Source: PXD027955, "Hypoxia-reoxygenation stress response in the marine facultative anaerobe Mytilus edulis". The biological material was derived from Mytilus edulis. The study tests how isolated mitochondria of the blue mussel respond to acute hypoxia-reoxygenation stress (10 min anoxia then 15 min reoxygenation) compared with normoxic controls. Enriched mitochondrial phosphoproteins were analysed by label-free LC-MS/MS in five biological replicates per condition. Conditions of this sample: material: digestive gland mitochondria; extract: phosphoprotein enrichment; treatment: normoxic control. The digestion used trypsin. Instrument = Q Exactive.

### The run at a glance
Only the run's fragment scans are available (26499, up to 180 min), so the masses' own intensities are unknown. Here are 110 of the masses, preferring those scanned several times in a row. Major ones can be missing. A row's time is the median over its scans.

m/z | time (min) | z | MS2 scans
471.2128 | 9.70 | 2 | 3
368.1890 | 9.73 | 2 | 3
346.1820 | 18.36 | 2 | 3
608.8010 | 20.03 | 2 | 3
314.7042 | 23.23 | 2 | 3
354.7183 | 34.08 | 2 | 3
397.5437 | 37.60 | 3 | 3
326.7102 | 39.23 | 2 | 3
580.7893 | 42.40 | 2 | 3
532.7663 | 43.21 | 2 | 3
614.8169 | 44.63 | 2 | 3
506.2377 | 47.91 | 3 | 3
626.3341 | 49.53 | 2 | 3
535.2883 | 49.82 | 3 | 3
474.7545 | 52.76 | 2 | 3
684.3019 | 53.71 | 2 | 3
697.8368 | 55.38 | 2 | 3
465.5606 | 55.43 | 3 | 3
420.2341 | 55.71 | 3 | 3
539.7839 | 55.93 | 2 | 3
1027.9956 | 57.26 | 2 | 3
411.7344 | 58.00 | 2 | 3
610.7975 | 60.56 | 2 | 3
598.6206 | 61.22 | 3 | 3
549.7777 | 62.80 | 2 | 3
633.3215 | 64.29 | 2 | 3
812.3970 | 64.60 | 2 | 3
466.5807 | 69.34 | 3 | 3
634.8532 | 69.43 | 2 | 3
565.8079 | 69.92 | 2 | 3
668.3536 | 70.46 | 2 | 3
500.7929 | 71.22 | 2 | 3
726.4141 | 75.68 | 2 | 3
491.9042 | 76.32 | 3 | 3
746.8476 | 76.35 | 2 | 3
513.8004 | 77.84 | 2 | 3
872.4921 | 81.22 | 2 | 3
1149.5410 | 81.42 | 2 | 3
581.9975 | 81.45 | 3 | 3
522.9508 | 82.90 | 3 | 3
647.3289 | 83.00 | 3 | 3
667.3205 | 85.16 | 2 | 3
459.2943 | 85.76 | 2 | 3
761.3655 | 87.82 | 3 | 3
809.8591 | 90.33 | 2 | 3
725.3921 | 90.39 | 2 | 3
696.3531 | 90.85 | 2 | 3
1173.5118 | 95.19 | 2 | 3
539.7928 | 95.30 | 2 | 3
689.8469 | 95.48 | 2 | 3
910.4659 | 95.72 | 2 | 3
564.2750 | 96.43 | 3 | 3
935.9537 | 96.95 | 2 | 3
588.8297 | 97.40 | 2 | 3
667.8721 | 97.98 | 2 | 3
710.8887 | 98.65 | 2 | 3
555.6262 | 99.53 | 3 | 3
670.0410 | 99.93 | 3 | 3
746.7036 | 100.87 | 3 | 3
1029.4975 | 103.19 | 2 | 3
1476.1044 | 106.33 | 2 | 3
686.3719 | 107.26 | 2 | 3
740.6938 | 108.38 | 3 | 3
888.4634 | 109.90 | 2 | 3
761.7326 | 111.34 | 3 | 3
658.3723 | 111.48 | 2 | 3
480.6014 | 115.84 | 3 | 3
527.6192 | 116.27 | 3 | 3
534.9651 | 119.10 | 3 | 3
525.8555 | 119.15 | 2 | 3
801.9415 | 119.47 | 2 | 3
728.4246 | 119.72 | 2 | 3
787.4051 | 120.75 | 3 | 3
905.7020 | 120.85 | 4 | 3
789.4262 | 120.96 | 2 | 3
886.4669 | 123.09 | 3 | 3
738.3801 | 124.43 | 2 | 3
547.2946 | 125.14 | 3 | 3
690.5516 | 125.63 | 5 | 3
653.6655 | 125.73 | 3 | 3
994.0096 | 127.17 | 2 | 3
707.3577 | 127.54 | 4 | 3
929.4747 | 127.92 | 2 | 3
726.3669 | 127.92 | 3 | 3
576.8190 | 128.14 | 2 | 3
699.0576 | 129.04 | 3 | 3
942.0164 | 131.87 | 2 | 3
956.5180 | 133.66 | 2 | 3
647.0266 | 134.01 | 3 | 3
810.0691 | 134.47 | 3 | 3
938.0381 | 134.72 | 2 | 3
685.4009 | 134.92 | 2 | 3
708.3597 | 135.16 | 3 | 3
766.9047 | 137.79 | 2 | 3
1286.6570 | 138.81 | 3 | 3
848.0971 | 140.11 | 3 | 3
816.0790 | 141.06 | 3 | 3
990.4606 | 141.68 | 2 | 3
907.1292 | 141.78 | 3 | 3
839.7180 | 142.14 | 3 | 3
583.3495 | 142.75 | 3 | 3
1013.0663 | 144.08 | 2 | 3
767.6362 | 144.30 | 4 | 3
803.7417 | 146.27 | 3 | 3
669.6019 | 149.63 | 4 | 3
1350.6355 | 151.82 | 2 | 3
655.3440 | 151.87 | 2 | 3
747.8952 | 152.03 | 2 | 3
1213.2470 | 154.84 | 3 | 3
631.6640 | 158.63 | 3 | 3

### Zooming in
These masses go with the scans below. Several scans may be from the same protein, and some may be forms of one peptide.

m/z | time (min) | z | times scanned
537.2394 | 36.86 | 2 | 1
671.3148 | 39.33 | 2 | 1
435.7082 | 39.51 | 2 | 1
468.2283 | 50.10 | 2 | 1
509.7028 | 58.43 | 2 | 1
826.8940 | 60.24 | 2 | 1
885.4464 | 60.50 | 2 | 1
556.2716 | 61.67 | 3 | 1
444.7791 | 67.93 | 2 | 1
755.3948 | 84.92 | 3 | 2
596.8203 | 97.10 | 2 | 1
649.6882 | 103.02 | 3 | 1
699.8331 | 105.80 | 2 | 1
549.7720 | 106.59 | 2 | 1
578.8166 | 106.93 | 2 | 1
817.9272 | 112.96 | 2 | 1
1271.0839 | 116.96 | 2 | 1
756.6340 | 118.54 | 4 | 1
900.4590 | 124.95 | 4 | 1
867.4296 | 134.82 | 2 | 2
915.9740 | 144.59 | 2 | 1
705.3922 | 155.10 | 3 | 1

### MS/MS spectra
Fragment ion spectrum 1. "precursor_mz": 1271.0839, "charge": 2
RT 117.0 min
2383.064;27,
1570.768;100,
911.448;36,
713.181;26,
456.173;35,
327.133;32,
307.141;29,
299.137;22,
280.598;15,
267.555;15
Annotated peaks: 307.141 y2, 911.448 y7, 1570.768 y12, 327.133 b2, 456.173 b3, 299.137 a2
Plausible peptides:
#1 YYEVTDEAPYVHYLSLYQC[+57.0215]K (0.90)
Source protein: Coronin (MEDL_16865, A0A8S3R524)

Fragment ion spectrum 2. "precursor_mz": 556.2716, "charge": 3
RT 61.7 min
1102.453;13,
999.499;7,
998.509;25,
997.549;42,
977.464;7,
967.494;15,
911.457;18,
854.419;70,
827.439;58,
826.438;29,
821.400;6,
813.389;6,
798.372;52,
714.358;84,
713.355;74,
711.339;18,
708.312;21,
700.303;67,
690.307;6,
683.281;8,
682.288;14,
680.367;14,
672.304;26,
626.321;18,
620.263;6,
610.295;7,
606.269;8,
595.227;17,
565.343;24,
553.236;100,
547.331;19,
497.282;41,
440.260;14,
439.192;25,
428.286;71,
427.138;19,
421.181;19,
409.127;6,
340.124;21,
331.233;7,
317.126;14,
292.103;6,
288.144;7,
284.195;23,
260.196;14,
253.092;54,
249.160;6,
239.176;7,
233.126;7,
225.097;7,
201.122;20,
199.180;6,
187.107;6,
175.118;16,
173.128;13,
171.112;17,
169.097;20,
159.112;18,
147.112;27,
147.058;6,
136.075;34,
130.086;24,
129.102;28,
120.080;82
Annotated peaks: 147.112 y1, 260.196 y2, 331.233 y3, 428.286 y4, 565.343 y5, 680.367 y6, 854.419 y7, 967.494 y8, 253.092 b2, 340.124 b3, 439.192 b4, 553.236 b5, 700.303 b6, 813.389 b7, 1102.453 b9, 620.263 b10^2, 129.102 y1-H2O, 130.086 y1-NH3, 421.181 b4-H2O, 682.288 b6-H2O, 683.281 b6-NH3, 225.097 a2, 672.304 a6, 159.112 internal SV-CO, 169.097 internal PA, 187.107 internal SV, 427.138 internal C[+71.0371]DH, 120.080 immonium F
Plausible peptides:
#1 HDSVNFIC[+71.0371]DHPAIK (0.90)
Source protein: methylmalonate-semialdehyde dehydrogenase (CoA acylating) (MEDL_13616, A0A8S3QX71)

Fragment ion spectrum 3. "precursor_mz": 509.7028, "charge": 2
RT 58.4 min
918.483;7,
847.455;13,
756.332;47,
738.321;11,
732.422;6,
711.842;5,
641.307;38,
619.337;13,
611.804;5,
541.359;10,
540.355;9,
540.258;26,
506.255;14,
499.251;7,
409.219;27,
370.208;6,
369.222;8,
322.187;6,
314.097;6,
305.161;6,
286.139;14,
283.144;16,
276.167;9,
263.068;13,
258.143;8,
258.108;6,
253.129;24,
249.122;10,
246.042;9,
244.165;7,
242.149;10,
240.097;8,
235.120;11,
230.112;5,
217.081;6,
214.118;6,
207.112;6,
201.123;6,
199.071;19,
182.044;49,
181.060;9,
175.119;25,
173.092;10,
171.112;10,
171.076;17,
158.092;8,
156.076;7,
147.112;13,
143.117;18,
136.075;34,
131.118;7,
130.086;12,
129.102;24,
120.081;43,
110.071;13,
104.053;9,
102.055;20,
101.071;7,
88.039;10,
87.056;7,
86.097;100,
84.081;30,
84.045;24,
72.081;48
Annotated peaks: 175.119 y1, 322.187 y2, 409.219 y3, 540.258 y4, 641.307 y5, 756.332 y6, 263.068 b2, 158.092 y1-NH3, 305.161 y2-NH3, 738.321 y6-H2O, 199.071 b2-CH4SO, 314.097 b3-CH4SO, 88.039 a1, 104.053 immonium M, 120.081 immonium F
Plausible peptides:
#1 DM[+15.9949]DTMSFR (0.99)
Source protein: methylmalonate-semialdehyde dehydrogenase (CoA acylating) (MEDL_13616, A0A8S3QX71)

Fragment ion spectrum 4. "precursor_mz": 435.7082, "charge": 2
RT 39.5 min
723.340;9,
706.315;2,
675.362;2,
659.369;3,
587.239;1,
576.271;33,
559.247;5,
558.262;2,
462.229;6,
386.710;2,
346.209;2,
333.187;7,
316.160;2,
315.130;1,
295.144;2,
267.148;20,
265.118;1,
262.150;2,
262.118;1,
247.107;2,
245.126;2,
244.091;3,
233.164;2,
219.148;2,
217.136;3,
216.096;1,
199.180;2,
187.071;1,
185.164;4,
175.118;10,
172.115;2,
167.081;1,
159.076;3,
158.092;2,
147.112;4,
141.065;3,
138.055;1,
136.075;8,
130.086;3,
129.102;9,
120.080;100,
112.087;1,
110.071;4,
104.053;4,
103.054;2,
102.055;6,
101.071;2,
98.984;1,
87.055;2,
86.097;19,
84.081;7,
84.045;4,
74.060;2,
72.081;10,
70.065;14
Annotated peaks: 175.118 y1, 262.150 y2, 333.187 y3, 462.229 y4, 576.271 y5, 723.340 y6, 295.144 b2, 158.092 y1-NH3, 245.126 y2-NH3, 316.160 y3-NH3, 558.262 y5-H2O, 559.247 y5-NH3, 706.315 y6-NH3, 267.148 a2, 141.065 internal AS-H2O, 159.076 internal AS, 216.096 internal NE-CO, 244.091 internal NE, 262.118 internal FN, 315.130 internal NEA, 84.045 immonium E-H2O, 87.055 immonium N, 102.055 immonium E, 112.087 immonium R-NH3, 120.080 immonium F
Plausible peptides:
#1 FFNEASR (0.99)
Source protein: 5'-nucleotidase domain-containing protein 3,5'-nucleotidase domain-containing protein 2 (MEDL_45069, A0A8S3TFP5)

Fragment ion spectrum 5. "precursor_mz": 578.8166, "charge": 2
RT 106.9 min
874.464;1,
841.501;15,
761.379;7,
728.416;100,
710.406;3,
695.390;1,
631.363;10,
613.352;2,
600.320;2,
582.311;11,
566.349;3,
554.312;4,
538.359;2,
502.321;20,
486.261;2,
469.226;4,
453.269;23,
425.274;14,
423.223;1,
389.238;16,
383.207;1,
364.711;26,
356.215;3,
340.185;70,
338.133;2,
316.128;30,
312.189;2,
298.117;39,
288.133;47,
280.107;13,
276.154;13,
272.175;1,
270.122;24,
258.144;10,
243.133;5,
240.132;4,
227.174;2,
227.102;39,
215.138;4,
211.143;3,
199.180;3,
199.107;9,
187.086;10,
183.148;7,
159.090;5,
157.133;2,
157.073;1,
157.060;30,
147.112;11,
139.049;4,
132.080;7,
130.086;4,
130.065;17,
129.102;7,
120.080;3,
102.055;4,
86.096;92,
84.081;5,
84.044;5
Annotated peaks: 147.112 y1, 276.154 y2, 389.238 y3, 502.321 y4, 631.363 y5, 728.416 y6, 364.711 y6^2, 841.501 y7, 316.128 b2, 129.102 y1-H2O, 130.086 y1-NH3, 258.144 y2-H2O, 613.352 y5-H2O, 710.406 y6-H2O, 298.117 b2-H2O, 102.055 a1, 288.133 a2, 183.148 internal IP-CO, 199.107 internal PE-CO, 199.180 internal LI-CO, 211.143 internal IP, 215.138 internal EL-CO, 227.102 internal PE, 227.174 internal LI, 243.133 internal EL, 340.185 internal IPE, 356.215 internal ELI, 453.269 internal IPEL, 582.311 internal PELIE, 84.044 immonium E-H2O, 84.081 immonium K-NH3, 86.096 immonium L/I, 159.090 immonium W
Plausible peptides:
#1 EWIPELIEK (0.99)
Source protein: methylmalonate-semialdehyde dehydrogenase (CoA acylating) (MEDL_13616, A0A8S3QX71)

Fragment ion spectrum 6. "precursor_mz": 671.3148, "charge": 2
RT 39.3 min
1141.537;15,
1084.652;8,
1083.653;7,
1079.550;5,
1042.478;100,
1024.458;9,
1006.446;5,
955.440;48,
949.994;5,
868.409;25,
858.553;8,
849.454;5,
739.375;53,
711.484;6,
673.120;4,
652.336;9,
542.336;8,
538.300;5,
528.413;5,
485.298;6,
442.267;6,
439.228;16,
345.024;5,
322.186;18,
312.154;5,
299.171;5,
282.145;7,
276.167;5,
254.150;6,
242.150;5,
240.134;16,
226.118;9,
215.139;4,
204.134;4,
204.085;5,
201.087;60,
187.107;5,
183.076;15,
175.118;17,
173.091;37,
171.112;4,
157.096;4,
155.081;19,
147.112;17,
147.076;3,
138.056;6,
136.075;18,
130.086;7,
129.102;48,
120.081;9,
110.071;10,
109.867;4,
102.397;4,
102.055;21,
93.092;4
Annotated peaks: 175.118 y1, 276.167 y2, 439.228 y3, 538.300 y4, 652.336 y5, 739.375 y6, 868.409 y7, 955.440 y8, 1042.478 y9, 1141.537 y10, 201.087 b2, 1024.458 y9-H2O, 183.076 b2-H2O, 282.145 b3-H2O, 102.055 a1, 173.091 a2, 171.112 internal AV, 187.107 internal VS, 136.075 immonium Y
Plausible peptides:
#1 EAVSSESNVYTR (0.99)
Source protein: IPO5 (MEDL_68270, A0A8S3VRB9)

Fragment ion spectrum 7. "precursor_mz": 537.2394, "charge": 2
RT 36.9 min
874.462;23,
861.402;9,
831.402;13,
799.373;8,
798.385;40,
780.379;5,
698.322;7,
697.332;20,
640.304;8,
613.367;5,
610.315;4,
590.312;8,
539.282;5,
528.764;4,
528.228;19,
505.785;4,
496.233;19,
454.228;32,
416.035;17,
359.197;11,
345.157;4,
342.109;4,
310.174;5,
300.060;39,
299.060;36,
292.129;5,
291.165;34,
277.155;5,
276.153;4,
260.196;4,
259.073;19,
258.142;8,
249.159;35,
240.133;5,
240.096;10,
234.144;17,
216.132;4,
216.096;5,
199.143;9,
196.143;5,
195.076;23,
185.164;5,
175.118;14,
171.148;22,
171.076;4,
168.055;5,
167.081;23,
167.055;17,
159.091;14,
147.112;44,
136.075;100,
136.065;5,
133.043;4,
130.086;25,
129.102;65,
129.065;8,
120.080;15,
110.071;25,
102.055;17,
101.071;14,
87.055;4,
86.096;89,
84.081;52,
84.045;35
Annotated peaks: 147.112 y1, 234.144 y2, 291.165 y3, 454.228 y4, 640.304 y5, 697.332 y6, 798.385 y7, 129.102 y1-H2O, 130.086 y1-NH3, 216.132 y2-H2O, 780.379 y7-H2O, 259.073 b2-NH3, 101.071 a1, 528.228 p-H2O^2, 345.157 internal TGW, 84.045 immonium Q-NH3, 84.081 immonium K-NH3, 136.075 immonium Y, 159.091 immonium W
Plausible peptides:
#1 QM[+15.9949]TGWYGSK (0.99)
Source protein: 5'-nucleotidase domain-containing protein 3,5'-nucleotidase domain-containing protein 2 (MEDL_45069, A0A8S3TFP5)

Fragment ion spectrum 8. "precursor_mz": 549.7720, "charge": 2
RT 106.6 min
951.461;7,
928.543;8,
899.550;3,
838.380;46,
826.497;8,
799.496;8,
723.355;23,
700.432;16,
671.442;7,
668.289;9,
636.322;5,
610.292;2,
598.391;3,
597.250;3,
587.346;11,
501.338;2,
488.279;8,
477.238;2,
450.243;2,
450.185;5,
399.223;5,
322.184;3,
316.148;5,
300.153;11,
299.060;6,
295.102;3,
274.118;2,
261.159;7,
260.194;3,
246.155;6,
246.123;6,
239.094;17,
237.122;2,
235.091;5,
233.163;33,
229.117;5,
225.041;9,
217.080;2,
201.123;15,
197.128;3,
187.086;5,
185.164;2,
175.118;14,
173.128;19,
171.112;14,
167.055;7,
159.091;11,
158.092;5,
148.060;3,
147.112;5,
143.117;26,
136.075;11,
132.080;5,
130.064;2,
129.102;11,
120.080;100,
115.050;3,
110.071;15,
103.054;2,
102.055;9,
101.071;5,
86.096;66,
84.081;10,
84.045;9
Annotated peaks: 175.118 y1, 322.184 y2, 450.243 y3, 636.322 y4, 723.355 y5, 838.380 y6, 951.461 y7, 261.159 b2, 158.092 y1-NH3, 233.163 a2, 201.123 internal LD-CO, 229.117 internal LD, 246.123 internal SW-CO, 274.118 internal SW, 316.148 internal LDS, 84.045 immonium Q-NH3, 86.096 immonium L/I, 101.071 immonium Q, 120.080 immonium F, 159.091 immonium W
Plausible peptides:
#1 FLDSWQFR (0.99)
Source protein: acid phosphatase (MEDL_8201, A0A8S3QCD9)
Looks chimeric with: GIEVLVLEAR (2+), giving 171.112 b2, 246.155 y2, 300.153 b3, 399.223 b4, 488.279 y4, 587.346 y5, 700.432 y6, 799.496 y7, 928.543 y8

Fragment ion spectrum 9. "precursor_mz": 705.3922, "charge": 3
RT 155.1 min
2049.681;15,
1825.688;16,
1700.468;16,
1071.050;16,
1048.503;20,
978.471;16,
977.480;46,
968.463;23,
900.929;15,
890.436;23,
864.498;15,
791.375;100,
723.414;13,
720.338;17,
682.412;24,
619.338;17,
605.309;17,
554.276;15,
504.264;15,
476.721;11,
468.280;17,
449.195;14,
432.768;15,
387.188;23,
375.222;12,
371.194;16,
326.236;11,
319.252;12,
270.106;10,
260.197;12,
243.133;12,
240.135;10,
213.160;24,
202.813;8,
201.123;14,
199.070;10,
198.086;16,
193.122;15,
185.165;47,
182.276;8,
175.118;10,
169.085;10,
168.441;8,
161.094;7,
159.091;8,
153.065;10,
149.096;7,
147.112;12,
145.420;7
Annotated peaks: 147.112 y1, 504.264 y4, 605.309 y5, 720.338 y6, 791.375 y7, 890.436 y8, 977.480 y9, 1048.503 y10, 213.160 b2, 682.412 b6, 387.188 y3-H2O, 185.165 a2, 201.123 internal VT, 243.133 internal LE
Plausible peptides:
#1 LVLEQVVTALASVADTVEEK (0.99)
Source protein: IPO5 (MEDL_68270, A0A8S3VRB9)

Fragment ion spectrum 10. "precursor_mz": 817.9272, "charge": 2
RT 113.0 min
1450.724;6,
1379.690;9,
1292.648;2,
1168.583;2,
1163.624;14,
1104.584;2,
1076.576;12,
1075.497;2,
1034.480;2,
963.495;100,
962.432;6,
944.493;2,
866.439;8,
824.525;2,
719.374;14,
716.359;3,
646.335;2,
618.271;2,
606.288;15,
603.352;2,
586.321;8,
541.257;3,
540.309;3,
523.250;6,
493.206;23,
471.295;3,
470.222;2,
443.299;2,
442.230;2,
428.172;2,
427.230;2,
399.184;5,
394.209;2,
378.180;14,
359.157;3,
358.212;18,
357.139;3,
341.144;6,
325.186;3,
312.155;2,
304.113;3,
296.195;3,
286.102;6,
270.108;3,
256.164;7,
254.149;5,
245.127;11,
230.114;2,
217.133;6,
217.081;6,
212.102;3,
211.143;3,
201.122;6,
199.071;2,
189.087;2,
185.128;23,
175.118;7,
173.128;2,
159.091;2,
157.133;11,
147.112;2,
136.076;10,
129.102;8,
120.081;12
Annotated peaks: 147.112 y1, 378.180 y3, 493.206 y4, 606.288 y5, 719.374 y6, 866.439 y7, 963.495 y8, 1076.576 y9, 1163.624 y10, 1292.648 y11, 1379.690 y12, 1450.724 y13, 185.128 b2, 256.164 b3, 129.102 y1-H2O, 201.122 y2-NH3, 325.186 b4-H2O, 541.257 b6-H2O, 157.133 a2, 189.087 internal SE-CO, 199.071 internal SE-H2O, 211.143 internal LP, 212.102 internal AAS-H2O, 217.081 internal SE, 217.133 internal PF-CO, 230.114 internal AAS, 245.127 internal PF, 286.102 internal SES-H2O, 304.113 internal SES, 358.212 internal LPF, 359.157 internal AASE, 471.295 internal LPFL, 586.321 internal PFLID, 120.081 immonium F
Plausible peptides:
#1 IAASESLPFLIDC[+57.0215]AK (0.99)
Source protein: IPO5 (MEDL_68270, A0A8S3VRB9)

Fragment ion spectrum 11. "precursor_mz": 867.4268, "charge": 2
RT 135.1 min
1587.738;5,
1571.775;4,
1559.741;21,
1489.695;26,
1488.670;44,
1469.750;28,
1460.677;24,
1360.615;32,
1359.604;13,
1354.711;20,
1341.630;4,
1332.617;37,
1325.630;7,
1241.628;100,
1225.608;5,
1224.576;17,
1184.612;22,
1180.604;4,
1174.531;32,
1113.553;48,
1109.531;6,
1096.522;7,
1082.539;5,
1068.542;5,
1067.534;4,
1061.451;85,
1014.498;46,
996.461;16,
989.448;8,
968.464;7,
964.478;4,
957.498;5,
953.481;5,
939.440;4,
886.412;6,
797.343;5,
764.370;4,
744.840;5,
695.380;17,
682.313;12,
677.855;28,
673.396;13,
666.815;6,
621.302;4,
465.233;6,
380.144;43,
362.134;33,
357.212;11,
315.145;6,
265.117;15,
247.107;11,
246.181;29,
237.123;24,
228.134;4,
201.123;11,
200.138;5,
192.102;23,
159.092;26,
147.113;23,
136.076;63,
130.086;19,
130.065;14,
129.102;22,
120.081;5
Annotated peaks: no assignments
Plausible peptides: no reliable match

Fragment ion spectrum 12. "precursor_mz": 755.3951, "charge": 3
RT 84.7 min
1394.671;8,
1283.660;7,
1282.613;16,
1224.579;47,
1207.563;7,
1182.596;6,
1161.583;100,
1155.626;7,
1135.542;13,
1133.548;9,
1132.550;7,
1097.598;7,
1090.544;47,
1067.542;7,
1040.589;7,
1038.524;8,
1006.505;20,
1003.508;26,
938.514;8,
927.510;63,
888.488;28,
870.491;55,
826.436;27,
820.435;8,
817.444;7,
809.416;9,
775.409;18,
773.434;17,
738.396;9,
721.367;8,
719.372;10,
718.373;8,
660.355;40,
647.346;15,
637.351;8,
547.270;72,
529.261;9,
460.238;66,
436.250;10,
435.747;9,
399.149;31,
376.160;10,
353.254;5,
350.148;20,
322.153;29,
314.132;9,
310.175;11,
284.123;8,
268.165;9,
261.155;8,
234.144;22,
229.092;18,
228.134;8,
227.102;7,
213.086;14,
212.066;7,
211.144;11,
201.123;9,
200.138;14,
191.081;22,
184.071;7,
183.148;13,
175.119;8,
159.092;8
Annotated peaks: 234.144 y2, 460.238 y4, 547.270 y5, 660.355 y6, 773.434 y7, 870.491 y8, 435.747 y8^2, 927.510 y9, 1040.589 y10, 1155.626 y11, 826.436 b8, 1038.524 b10, 1224.579 b12, 1394.671 b14, 529.261 y5-H2O, 1067.542 y21-NH3^2, 809.416 b8-NH3, 1207.563 b12-NH3, 183.148 internal PL-CO, 201.123 internal IS, 211.144 internal PL, 213.086 internal PD, 227.102 internal EP, 268.165 internal IGP, 284.123 internal PDA, 314.132 internal SPE, 399.149 internal PDAD, 637.351 internal PLISPE, 436.250 y8^2+i
Plausible peptides:
#1 LKVNAGNEPDADIGPLISPESK (0.99)
Source protein: methylmalonate-semialdehyde dehydrogenase (CoA acylating) (MEDL_13616, A0A8S3QX71)
Looks chimeric with: YWASDLQNSVATR (2+), giving 175.119 y1, 350.148 b2, 647.346 y6, 888.488 y8, 1003.508 y9, 1090.544 y10, 1161.583 y11

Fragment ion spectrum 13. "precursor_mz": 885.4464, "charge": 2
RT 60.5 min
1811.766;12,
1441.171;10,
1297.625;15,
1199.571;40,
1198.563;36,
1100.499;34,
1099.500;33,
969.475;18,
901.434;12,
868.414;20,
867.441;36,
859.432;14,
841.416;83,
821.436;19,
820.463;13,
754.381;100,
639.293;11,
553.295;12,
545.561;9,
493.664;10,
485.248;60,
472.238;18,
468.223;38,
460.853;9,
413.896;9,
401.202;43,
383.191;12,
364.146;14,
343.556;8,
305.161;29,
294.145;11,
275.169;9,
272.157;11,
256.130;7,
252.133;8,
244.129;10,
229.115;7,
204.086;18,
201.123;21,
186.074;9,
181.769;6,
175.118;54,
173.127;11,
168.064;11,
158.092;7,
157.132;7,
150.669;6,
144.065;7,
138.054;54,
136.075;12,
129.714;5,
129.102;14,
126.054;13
Annotated peaks: 175.118 y1, 754.381 y6, 1099.500 y9, 1198.563 y10, 1297.625 y11, 229.115 b2, 401.202 b4, 472.238 b5, 158.092 y1-NH3, 383.191 b4-H2O, 553.295 b6-H2O, 201.123 a2, 244.129 internal TAA, 272.157 internal VTA, 1100.499 y9+i, 1199.571 y10+i
Plausible peptides:
#1 EVTAAVVSEEPPQEQR picked at isotope +1 (0.90)
Source protein: Uncharacterized protein (MEDL_24753, A0A8S3RQ78)

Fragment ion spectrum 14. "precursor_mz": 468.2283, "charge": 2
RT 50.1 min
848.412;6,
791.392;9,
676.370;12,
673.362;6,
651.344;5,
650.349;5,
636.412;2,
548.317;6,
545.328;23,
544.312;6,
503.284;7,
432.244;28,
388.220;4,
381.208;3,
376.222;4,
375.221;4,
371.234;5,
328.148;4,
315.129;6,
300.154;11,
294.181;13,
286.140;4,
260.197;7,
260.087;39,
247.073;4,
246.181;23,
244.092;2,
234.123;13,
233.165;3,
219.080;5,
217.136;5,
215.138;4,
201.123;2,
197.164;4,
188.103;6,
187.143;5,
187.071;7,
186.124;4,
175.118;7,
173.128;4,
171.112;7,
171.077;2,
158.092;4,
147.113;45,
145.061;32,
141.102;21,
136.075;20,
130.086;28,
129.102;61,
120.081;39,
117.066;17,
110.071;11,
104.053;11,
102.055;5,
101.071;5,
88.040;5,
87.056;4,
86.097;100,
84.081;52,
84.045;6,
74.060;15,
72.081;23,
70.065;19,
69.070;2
Annotated peaks: 147.113 y1, 246.181 y2, 375.221 y3, 432.244 y4, 545.328 y5, 676.370 y6, 791.392 y7, 848.412 y8, 145.061 b2, 260.087 b3, 129.102 y1-H2O, 130.086 y1-NH3, 117.066 a2, 171.112 internal LG, 187.071 internal GE, 219.080 internal DM-CO, 247.073 internal DM, 286.140 internal GEV, 300.154 internal LGE, 72.081 immonium V, 84.045 immonium E-H2O, 84.081 immonium K-NH3, 86.097 immonium L/I, 88.040 immonium D, 102.055 immonium E, 104.053 immonium M
Plausible peptides:
#1 SGDMLGEVK (0.99)
Source protein: Coronin (MEDL_16865, A0A8S3R524)

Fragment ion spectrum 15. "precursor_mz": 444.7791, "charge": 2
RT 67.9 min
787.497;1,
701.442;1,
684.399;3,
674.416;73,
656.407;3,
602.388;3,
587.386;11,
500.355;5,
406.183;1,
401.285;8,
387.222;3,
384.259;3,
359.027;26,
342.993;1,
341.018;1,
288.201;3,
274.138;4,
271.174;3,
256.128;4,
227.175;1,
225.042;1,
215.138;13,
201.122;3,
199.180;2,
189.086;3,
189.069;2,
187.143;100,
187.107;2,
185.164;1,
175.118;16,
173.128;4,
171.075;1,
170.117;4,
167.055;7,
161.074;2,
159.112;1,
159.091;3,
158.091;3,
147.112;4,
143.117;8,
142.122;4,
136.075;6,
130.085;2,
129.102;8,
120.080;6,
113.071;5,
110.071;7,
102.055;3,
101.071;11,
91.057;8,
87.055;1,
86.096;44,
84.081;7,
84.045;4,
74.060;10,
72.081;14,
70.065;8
Annotated peaks: 175.118 y1, 288.201 y2, 401.285 y3, 500.355 y4, 587.386 y5, 674.416 y6, 787.497 y7, 215.138 b2, 158.091 y1-NH3, 271.174 y2-NH3, 384.259 y3-NH3, 656.407 y6-H2O, 74.060 a1, 187.143 a2, 159.112 internal SV-CO, 173.128 internal LS-CO, 187.107 internal SV, 199.180 internal LL-CO, 201.122 internal LS, 227.175 internal LL, 256.128 internal SSV-H2O, 274.138 internal SSV, 387.222 internal LSSV, 72.081 immonium V, 86.096 immonium L/I
Plausible peptides:
#1 TLSSVLLR (0.99)
Source protein: IPO5 (MEDL_68270, A0A8S3VRB9)

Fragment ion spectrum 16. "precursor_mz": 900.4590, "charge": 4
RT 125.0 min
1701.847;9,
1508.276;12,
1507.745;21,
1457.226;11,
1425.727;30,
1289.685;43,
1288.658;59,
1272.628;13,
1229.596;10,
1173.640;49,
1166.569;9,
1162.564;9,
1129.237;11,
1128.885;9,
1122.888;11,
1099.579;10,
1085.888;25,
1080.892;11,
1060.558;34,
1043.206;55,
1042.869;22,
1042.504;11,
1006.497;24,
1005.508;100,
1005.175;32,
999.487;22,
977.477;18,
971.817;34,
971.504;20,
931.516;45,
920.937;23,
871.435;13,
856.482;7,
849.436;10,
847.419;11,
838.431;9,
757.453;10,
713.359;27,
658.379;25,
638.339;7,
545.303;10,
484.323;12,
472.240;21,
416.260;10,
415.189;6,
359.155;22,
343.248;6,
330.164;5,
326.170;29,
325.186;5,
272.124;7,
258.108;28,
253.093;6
Annotated peaks: 416.260 y3, 545.303 y4, 658.379 y5, 757.453 y6, 931.516 y8, 1060.558 y9, 1173.640 y10, 1288.658 y11, 1425.727 y12, 713.359 y12^2, 871.435 y15^2, 1457.226 y25^2, 971.817 y25^3, 1507.745 y26^2, 1005.508 y26^3, 1043.206 y27^3, 1085.888 y28^3, 1128.885 y29^3, 1162.564 y30^3, 472.240 b4, 326.170 b3-H2O, 253.093 internal HD, 258.108 internal EQ, 330.164 internal LES, 359.155 internal TEQ
Plausible peptides:
#1 LTEQITSLTEDREN[+0.9840]LLTSQHDLESSVLELQR (0.70)
#2 LTEQITSLTEDRENLLTSQHDLESSVLELQR picked at isotope +1 (0.10)
#3 other (0.20)
Deamidation and a 13C precursor both add about 1 Da.
Source protein: GOLGA2 (MEDL_26726, A0A8S3RVI3), if the peptide is right

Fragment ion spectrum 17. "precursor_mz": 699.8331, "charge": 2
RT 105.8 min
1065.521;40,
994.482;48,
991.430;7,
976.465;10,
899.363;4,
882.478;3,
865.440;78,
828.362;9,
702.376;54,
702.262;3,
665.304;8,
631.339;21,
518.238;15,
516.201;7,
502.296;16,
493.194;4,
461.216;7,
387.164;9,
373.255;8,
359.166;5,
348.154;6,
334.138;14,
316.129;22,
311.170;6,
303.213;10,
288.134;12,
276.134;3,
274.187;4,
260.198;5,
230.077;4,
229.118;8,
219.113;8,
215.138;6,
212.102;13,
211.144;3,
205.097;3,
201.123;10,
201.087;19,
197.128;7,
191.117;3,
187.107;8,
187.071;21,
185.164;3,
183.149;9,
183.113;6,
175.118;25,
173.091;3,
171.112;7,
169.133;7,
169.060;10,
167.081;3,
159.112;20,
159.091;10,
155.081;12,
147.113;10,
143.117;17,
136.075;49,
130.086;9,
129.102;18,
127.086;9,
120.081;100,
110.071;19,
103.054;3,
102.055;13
Annotated peaks: 175.118 y1, 274.187 y2, 373.255 y3, 502.296 y4, 631.339 y5, 702.376 y6, 865.440 y7, 994.482 y8, 1065.521 y9, 187.071 b2, 334.138 b3, 976.465 y8-H2O, 169.060 b2-H2O, 316.129 b3-H2O, 387.164 b4-H2O, 102.055 a1, 173.091 internal AE-CO, 191.117 internal FA-CO, 201.087 internal AE, 201.123 internal EV-CO, 205.097 internal GF, 219.113 internal FA, 229.118 internal EV, 276.134 internal GFA, 348.154 internal FAE, 493.194 internal EYAE, 120.081 immonium F, 136.075 immonium Y
Plausible peptides:
#1 EGFAEYAEEVVR (0.99)
Source protein: IPO5 (MEDL_68270, A0A8S3VRB9)

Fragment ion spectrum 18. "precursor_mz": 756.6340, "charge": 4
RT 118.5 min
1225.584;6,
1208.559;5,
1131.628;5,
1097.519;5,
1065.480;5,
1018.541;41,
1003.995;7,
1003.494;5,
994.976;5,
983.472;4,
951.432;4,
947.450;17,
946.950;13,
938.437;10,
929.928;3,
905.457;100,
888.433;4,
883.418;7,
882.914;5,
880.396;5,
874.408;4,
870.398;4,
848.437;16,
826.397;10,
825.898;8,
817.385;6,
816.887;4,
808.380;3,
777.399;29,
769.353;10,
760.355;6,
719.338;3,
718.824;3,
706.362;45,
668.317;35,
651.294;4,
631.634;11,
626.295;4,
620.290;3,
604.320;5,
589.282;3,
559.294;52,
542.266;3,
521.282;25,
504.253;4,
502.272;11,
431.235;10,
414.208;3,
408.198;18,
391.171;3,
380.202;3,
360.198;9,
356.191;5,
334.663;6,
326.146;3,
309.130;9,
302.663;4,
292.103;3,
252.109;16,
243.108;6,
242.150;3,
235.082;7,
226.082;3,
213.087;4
Annotated peaks: 360.198 y3, 431.235 y4, 502.272 y5, 559.294 y6, 706.362 y7, 777.399 y8, 848.437 y9, 905.457 y10, 1018.541 y11, 1131.628 y12, 252.109 b2, 309.130 b3, 408.198 b4, 521.282 b5, 668.317 b6, 334.663 b6^2, 880.396 b8, 951.432 b9, 1065.480 b10, 769.353 b14^2, 825.898 b15^2, 882.914 b16^2, 946.950 b17^2, 631.634 b17^3, 1003.494 b18^2, 414.208 y4-NH3, 542.266 y6-NH3, 888.433 y10-NH3, 235.082 b2-NH3, 292.103 b3-NH3, 391.171 b4-NH3, 504.253 b5-NH3, 604.320 b6-CH4SO, 651.294 b6-NH3, 326.146 b6-NH3^2, 760.355 b14-H2O^2, 816.887 b15-H2O^2, 817.385 b15-NH3^2, 874.408 b16-NH3^2, 938.437 b17-NH3^2, 994.976 b18-NH3^2, 380.202 a4, 213.087 internal PD, 242.150 internal QL, 243.108 internal NQ, 356.191 internal LNQ, 826.397 b15^2+i, 883.418 b16^2+i, 947.450 b17^2+i, 1003.995 b18^2+i
Plausible peptides:
#1 NHGVIM[+15.9949]PDANKENTLNQLIGAAFGAAGQR (0.99)
Source protein: methylmalonate-semialdehyde dehydrogenase (CoA acylating) (MEDL_13616, A0A8S3QX71)

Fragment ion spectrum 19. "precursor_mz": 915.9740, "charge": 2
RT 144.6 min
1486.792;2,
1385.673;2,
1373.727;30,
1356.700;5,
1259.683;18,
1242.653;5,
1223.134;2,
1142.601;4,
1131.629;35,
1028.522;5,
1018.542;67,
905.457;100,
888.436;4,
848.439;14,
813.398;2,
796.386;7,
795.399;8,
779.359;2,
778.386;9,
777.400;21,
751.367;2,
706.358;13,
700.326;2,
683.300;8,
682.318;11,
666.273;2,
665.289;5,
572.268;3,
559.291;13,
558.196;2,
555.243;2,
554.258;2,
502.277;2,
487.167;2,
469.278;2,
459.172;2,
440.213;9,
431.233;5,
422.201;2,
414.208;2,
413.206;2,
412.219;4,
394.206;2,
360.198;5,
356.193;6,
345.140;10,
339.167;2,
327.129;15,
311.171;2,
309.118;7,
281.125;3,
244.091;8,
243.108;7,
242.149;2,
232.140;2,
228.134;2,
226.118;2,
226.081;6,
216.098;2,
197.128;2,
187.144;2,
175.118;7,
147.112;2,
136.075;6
Compared with scan 18, the neutral mass is about 1192.57 Da lighter. Shared peaks include that scan's y5, y6, y7, y8, y9, y10, y11 and y12.
Annotated peaks: 175.118 y1, 360.198 y3, 431.233 y4, 502.277 y5, 559.291 y6, 706.358 y7, 777.400 y8, 848.439 y9, 905.457 y10, 1018.542 y11, 1131.629 y12, 1259.683 y13, 1373.727 y14, 1486.792 y15, 244.091 b2, 345.140 b3, 572.268 b5, 700.326 b6, 813.398 b7, 414.208 y4-NH3, 888.436 y10-NH3, 1242.653 y13-NH3, 1356.700 y14-NH3, 226.081 b2-H2O, 327.129 b3-H2O, 440.213 b4-H2O, 554.258 b5-H2O, 555.243 b5-NH3, 682.318 b6-H2O, 683.300 b6-NH3, 795.399 b7-H2O, 796.386 b7-NH3, 216.098 a2, 228.134 internal LN, 242.149 internal QL, 243.108 internal NQ, 356.193 internal LNQ, 469.278 internal LNQL
Plausible peptides:
#1 ENTLNQLIGAAFGAAGQR (0.99)
Source protein: methylmalonate-semialdehyde dehydrogenase (CoA acylating) (MEDL_13616, A0A8S3QX71)

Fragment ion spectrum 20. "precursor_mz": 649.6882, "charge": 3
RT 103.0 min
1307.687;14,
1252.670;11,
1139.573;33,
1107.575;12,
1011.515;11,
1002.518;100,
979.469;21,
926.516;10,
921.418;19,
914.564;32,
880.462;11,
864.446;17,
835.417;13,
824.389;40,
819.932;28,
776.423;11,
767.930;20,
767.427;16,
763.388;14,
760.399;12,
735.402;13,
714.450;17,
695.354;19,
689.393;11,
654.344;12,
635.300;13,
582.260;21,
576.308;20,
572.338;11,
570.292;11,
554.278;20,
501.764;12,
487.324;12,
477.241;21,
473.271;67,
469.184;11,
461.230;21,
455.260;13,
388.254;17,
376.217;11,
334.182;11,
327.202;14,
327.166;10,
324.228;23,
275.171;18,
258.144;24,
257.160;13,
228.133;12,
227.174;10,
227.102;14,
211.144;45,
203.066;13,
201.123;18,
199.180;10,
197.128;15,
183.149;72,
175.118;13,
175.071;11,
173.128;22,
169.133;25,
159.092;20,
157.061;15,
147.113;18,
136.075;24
Annotated peaks: 147.113 y1, 275.171 y2, 376.217 y3, 473.271 y4, 572.338 y5, 735.402 y6, 864.446 y7, 979.469 y8, 1107.575 y9, 1307.687 y11, 654.344 y11^2, 767.427 y13^2, 203.066 b2, 257.160 y2-H2O, 258.144 y2-NH3, 455.260 y4-H2O, 228.133 y4-H2O^2, 175.071 a2, 324.228 internal PIL, 327.166 internal PTQ, 136.075 immonium Y, 767.930 y13^2+i
Plausible peptides:
#1 SDPILISLKDEYVPTQK picked at isotope +1 (0.99)
Source protein: Coronin (MEDL_16865, A0A8S3R524)

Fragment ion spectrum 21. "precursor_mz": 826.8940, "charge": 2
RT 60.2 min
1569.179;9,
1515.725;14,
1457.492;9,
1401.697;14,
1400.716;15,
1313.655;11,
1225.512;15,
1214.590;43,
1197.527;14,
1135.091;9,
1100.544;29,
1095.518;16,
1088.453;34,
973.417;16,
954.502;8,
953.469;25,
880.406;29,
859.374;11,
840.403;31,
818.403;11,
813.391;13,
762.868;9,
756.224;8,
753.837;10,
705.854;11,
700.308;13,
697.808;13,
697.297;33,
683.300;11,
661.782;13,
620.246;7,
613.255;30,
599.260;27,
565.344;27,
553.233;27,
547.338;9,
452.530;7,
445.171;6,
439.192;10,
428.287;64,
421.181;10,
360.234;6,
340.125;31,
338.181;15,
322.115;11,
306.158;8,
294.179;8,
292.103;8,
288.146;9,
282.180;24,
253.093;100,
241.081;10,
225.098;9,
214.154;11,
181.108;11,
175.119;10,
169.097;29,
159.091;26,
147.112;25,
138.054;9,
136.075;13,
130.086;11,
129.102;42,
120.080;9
Against scan 2, this peptide measures about 14.02 Da lighter. Shared peaks include scan 2's b3, b4, b5, b6, b7, y1, y4 and y5. Moved by the same mass, divided by the ion's charge: that scan's b9 to 1088.453, b10^2 to 613.255, y7 to 840.403, y8 to 953.469.
Annotated peaks: 147.112 y1, 428.287 y4, 565.344 y5, 840.403 y7, 953.469 y8, 1100.544 y9, 1214.590 y10, 1313.655 y11, 1400.716 y12, 1515.725 y13, 253.093 b2, 340.125 b3, 439.192 b4, 553.233 b5, 700.308 b6, 813.391 b7, 973.417 b8, 1088.453 b9, 1225.512 b10, 613.255 b10^2, 661.782 b11^2, 697.297 b12^2, 753.837 b13^2, 129.102 y1-H2O, 130.086 y1-NH3, 322.115 b3-H2O, 421.181 b4-H2O, 225.098 a2, 169.097 internal PA, 282.180 internal PAI, 306.158 internal HPA, 120.080 immonium F
Plausible peptides:
#1 HDSVNFIC[+57.0215]DHPAIK (0.99)
Source protein: methylmalonate-semialdehyde dehydrogenase (CoA acylating) (MEDL_13616, A0A8S3QX71)

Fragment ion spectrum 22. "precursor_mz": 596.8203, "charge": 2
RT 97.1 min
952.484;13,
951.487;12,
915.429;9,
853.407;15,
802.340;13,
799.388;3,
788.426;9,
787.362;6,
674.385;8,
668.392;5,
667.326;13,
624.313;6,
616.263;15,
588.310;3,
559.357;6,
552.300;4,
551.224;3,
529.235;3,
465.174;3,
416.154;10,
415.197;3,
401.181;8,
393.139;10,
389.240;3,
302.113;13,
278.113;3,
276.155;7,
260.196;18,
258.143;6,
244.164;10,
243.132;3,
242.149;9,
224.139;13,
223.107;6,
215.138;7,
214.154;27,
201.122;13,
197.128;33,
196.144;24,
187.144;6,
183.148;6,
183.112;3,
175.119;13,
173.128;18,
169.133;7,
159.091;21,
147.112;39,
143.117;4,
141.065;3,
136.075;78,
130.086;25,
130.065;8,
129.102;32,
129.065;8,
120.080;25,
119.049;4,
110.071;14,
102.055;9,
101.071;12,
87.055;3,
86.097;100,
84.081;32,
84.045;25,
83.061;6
Annotated peaks: 147.112 y1, 260.196 y2, 559.357 y4, 674.385 y5, 788.426 y6, 951.487 y7, 242.149 b2, 129.102 y1-H2O, 130.086 y1-NH3, 224.139 b2-H2O, 915.429 b7-H2O, 101.071 a1, 214.154 a2, 588.310 p-NH3^2, 278.113 internal YN, 302.113 internal DW, 393.139 internal YND, 415.197 internal DWI, 416.154 internal NDW, 529.235 internal NDWI, 84.045 immonium Q-NH3, 84.081 immonium K-NH3, 86.097 immonium L/I, 87.055 immonium N, 136.075 immonium Y, 159.091 immonium W, 952.484 y7+i
Plausible peptides:
#1 QLYNDWIIK (0.99)
Source protein: POR (MEDL_17426, A0A8S3RCN0)

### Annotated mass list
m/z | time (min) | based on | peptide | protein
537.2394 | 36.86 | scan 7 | QM[+15.9949]TGWYGSK | 5'-nucleotidase domain-containing protein 3,5'-nucleotidase domain-containing protein 2 (A0A8S3TFP5)
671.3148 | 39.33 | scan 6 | EAVSSESNVYTR | IPO5 (A0A8S3VRB9)
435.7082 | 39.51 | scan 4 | FFNEASR | 5'-nucleotidase domain-containing protein 3,5'-nucleotidase domain-containing protein 2 (A0A8S3TFP5)
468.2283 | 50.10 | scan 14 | SGDMLGEVK | Coronin (A0A8S3R524)
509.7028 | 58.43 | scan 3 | DM[+15.9949]DTMSFR | methylmalonate-semialdehyde dehydrogenase (CoA acylating) (A0A8S3QX71)
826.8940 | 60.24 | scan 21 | HDSVNFIC[+57.0215]DHPAIK | methylmalonate-semialdehyde dehydrogenase (CoA acylating) (A0A8S3QX71)
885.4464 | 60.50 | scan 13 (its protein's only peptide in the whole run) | EVTAAVVSEEPPQEQR picked at isotope +1 | Uncharacterized protein (A0A8S3RQ78) (rests on one peptide)
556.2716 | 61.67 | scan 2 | HDSVNFIC[+71.0371]DHPAIK | methylmalonate-semialdehyde dehydrogenase (CoA acylating) (A0A8S3QX71)
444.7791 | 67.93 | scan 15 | TLSSVLLR | IPO5 (A0A8S3VRB9)
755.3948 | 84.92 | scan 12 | LKVNAGNEPDADIGPLISPESK | methylmalonate-semialdehyde dehydrogenase (CoA acylating) (A0A8S3QX71)
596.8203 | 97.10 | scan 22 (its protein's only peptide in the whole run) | QLYNDWIIK | POR (A0A8S3RCN0) (rests on one peptide)
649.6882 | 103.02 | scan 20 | SDPILISLKDEYVPTQK picked at isotope +1 | Coronin (A0A8S3R524)
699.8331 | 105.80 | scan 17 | EGFAEYAEEVVR | IPO5 (A0A8S3VRB9)
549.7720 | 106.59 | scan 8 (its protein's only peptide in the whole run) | FLDSWQFR | acid phosphatase (A0A8S3QCD9) (rests on one peptide)
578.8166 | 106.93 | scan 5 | EWIPELIEK | methylmalonate-semialdehyde dehydrogenase (CoA acylating) (A0A8S3QX71)
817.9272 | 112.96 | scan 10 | IAASESLPFLIDC[+57.0215]AK | IPO5 (A0A8S3VRB9)
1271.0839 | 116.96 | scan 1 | YYEVTDEAPYVHYLSLYQC[+57.0215]K | Coronin (A0A8S3R524)
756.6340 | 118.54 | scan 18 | NHGVIM[+15.9949]PDANKENTLNQLIGAAFGAAGQR | methylmalonate-semialdehyde dehydrogenase (CoA acylating) (A0A8S3QX71)
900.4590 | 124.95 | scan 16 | LTEQITSLTEDREN[+0.9840]LLTSQHDLESSVLELQR (uncertain) | GOLGA2 (A0A8S3RVI3), if the peptide is right
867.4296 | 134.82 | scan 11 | not assigned | -
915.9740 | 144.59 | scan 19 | ENTLNQLIGAAFGAAGQR | methylmalonate-semialdehyde dehydrogenase (CoA acylating) (A0A8S3QX71)
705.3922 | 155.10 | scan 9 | LVLEQVVTALASVADTVEEK | IPO5 (A0A8S3VRB9)

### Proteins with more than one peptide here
- Scans 1, 14 and 20: 3 peptides of Coronin (MEDL_16865, A0A8S3R524). These scans cover residues 177-185, 263-282 and 348-364 of its 540 residues.
- Scans 2, 3, 5, 12, 18, 19 and 21: 6 peptides of methylmalonate-semialdehyde dehydrogenase (CoA acylating) (MEDL_13616, A0A8S3QX71). These scans cover residues 150-157, 226-239, 272-300, 315-323 and 327-348 of its 520 residues.
- Scans 4 and 7: 2 peptides of 5'-nucleotidase domain-containing protein 3,5'-nucleotidase domain-containing protein 2 (MEDL_45069, A0A8S3TFP5). These scans cover residues 315-321 and 357-365 of its 515 residues.
- Scans 6, 9, 10, 15 and 17: 5 peptides of IPO5 (MEDL_68270, A0A8S3VRB9). These scans cover residues 57-64, 504-523, 691-702, 718-732 and 1046-1057 of its 1093 residues.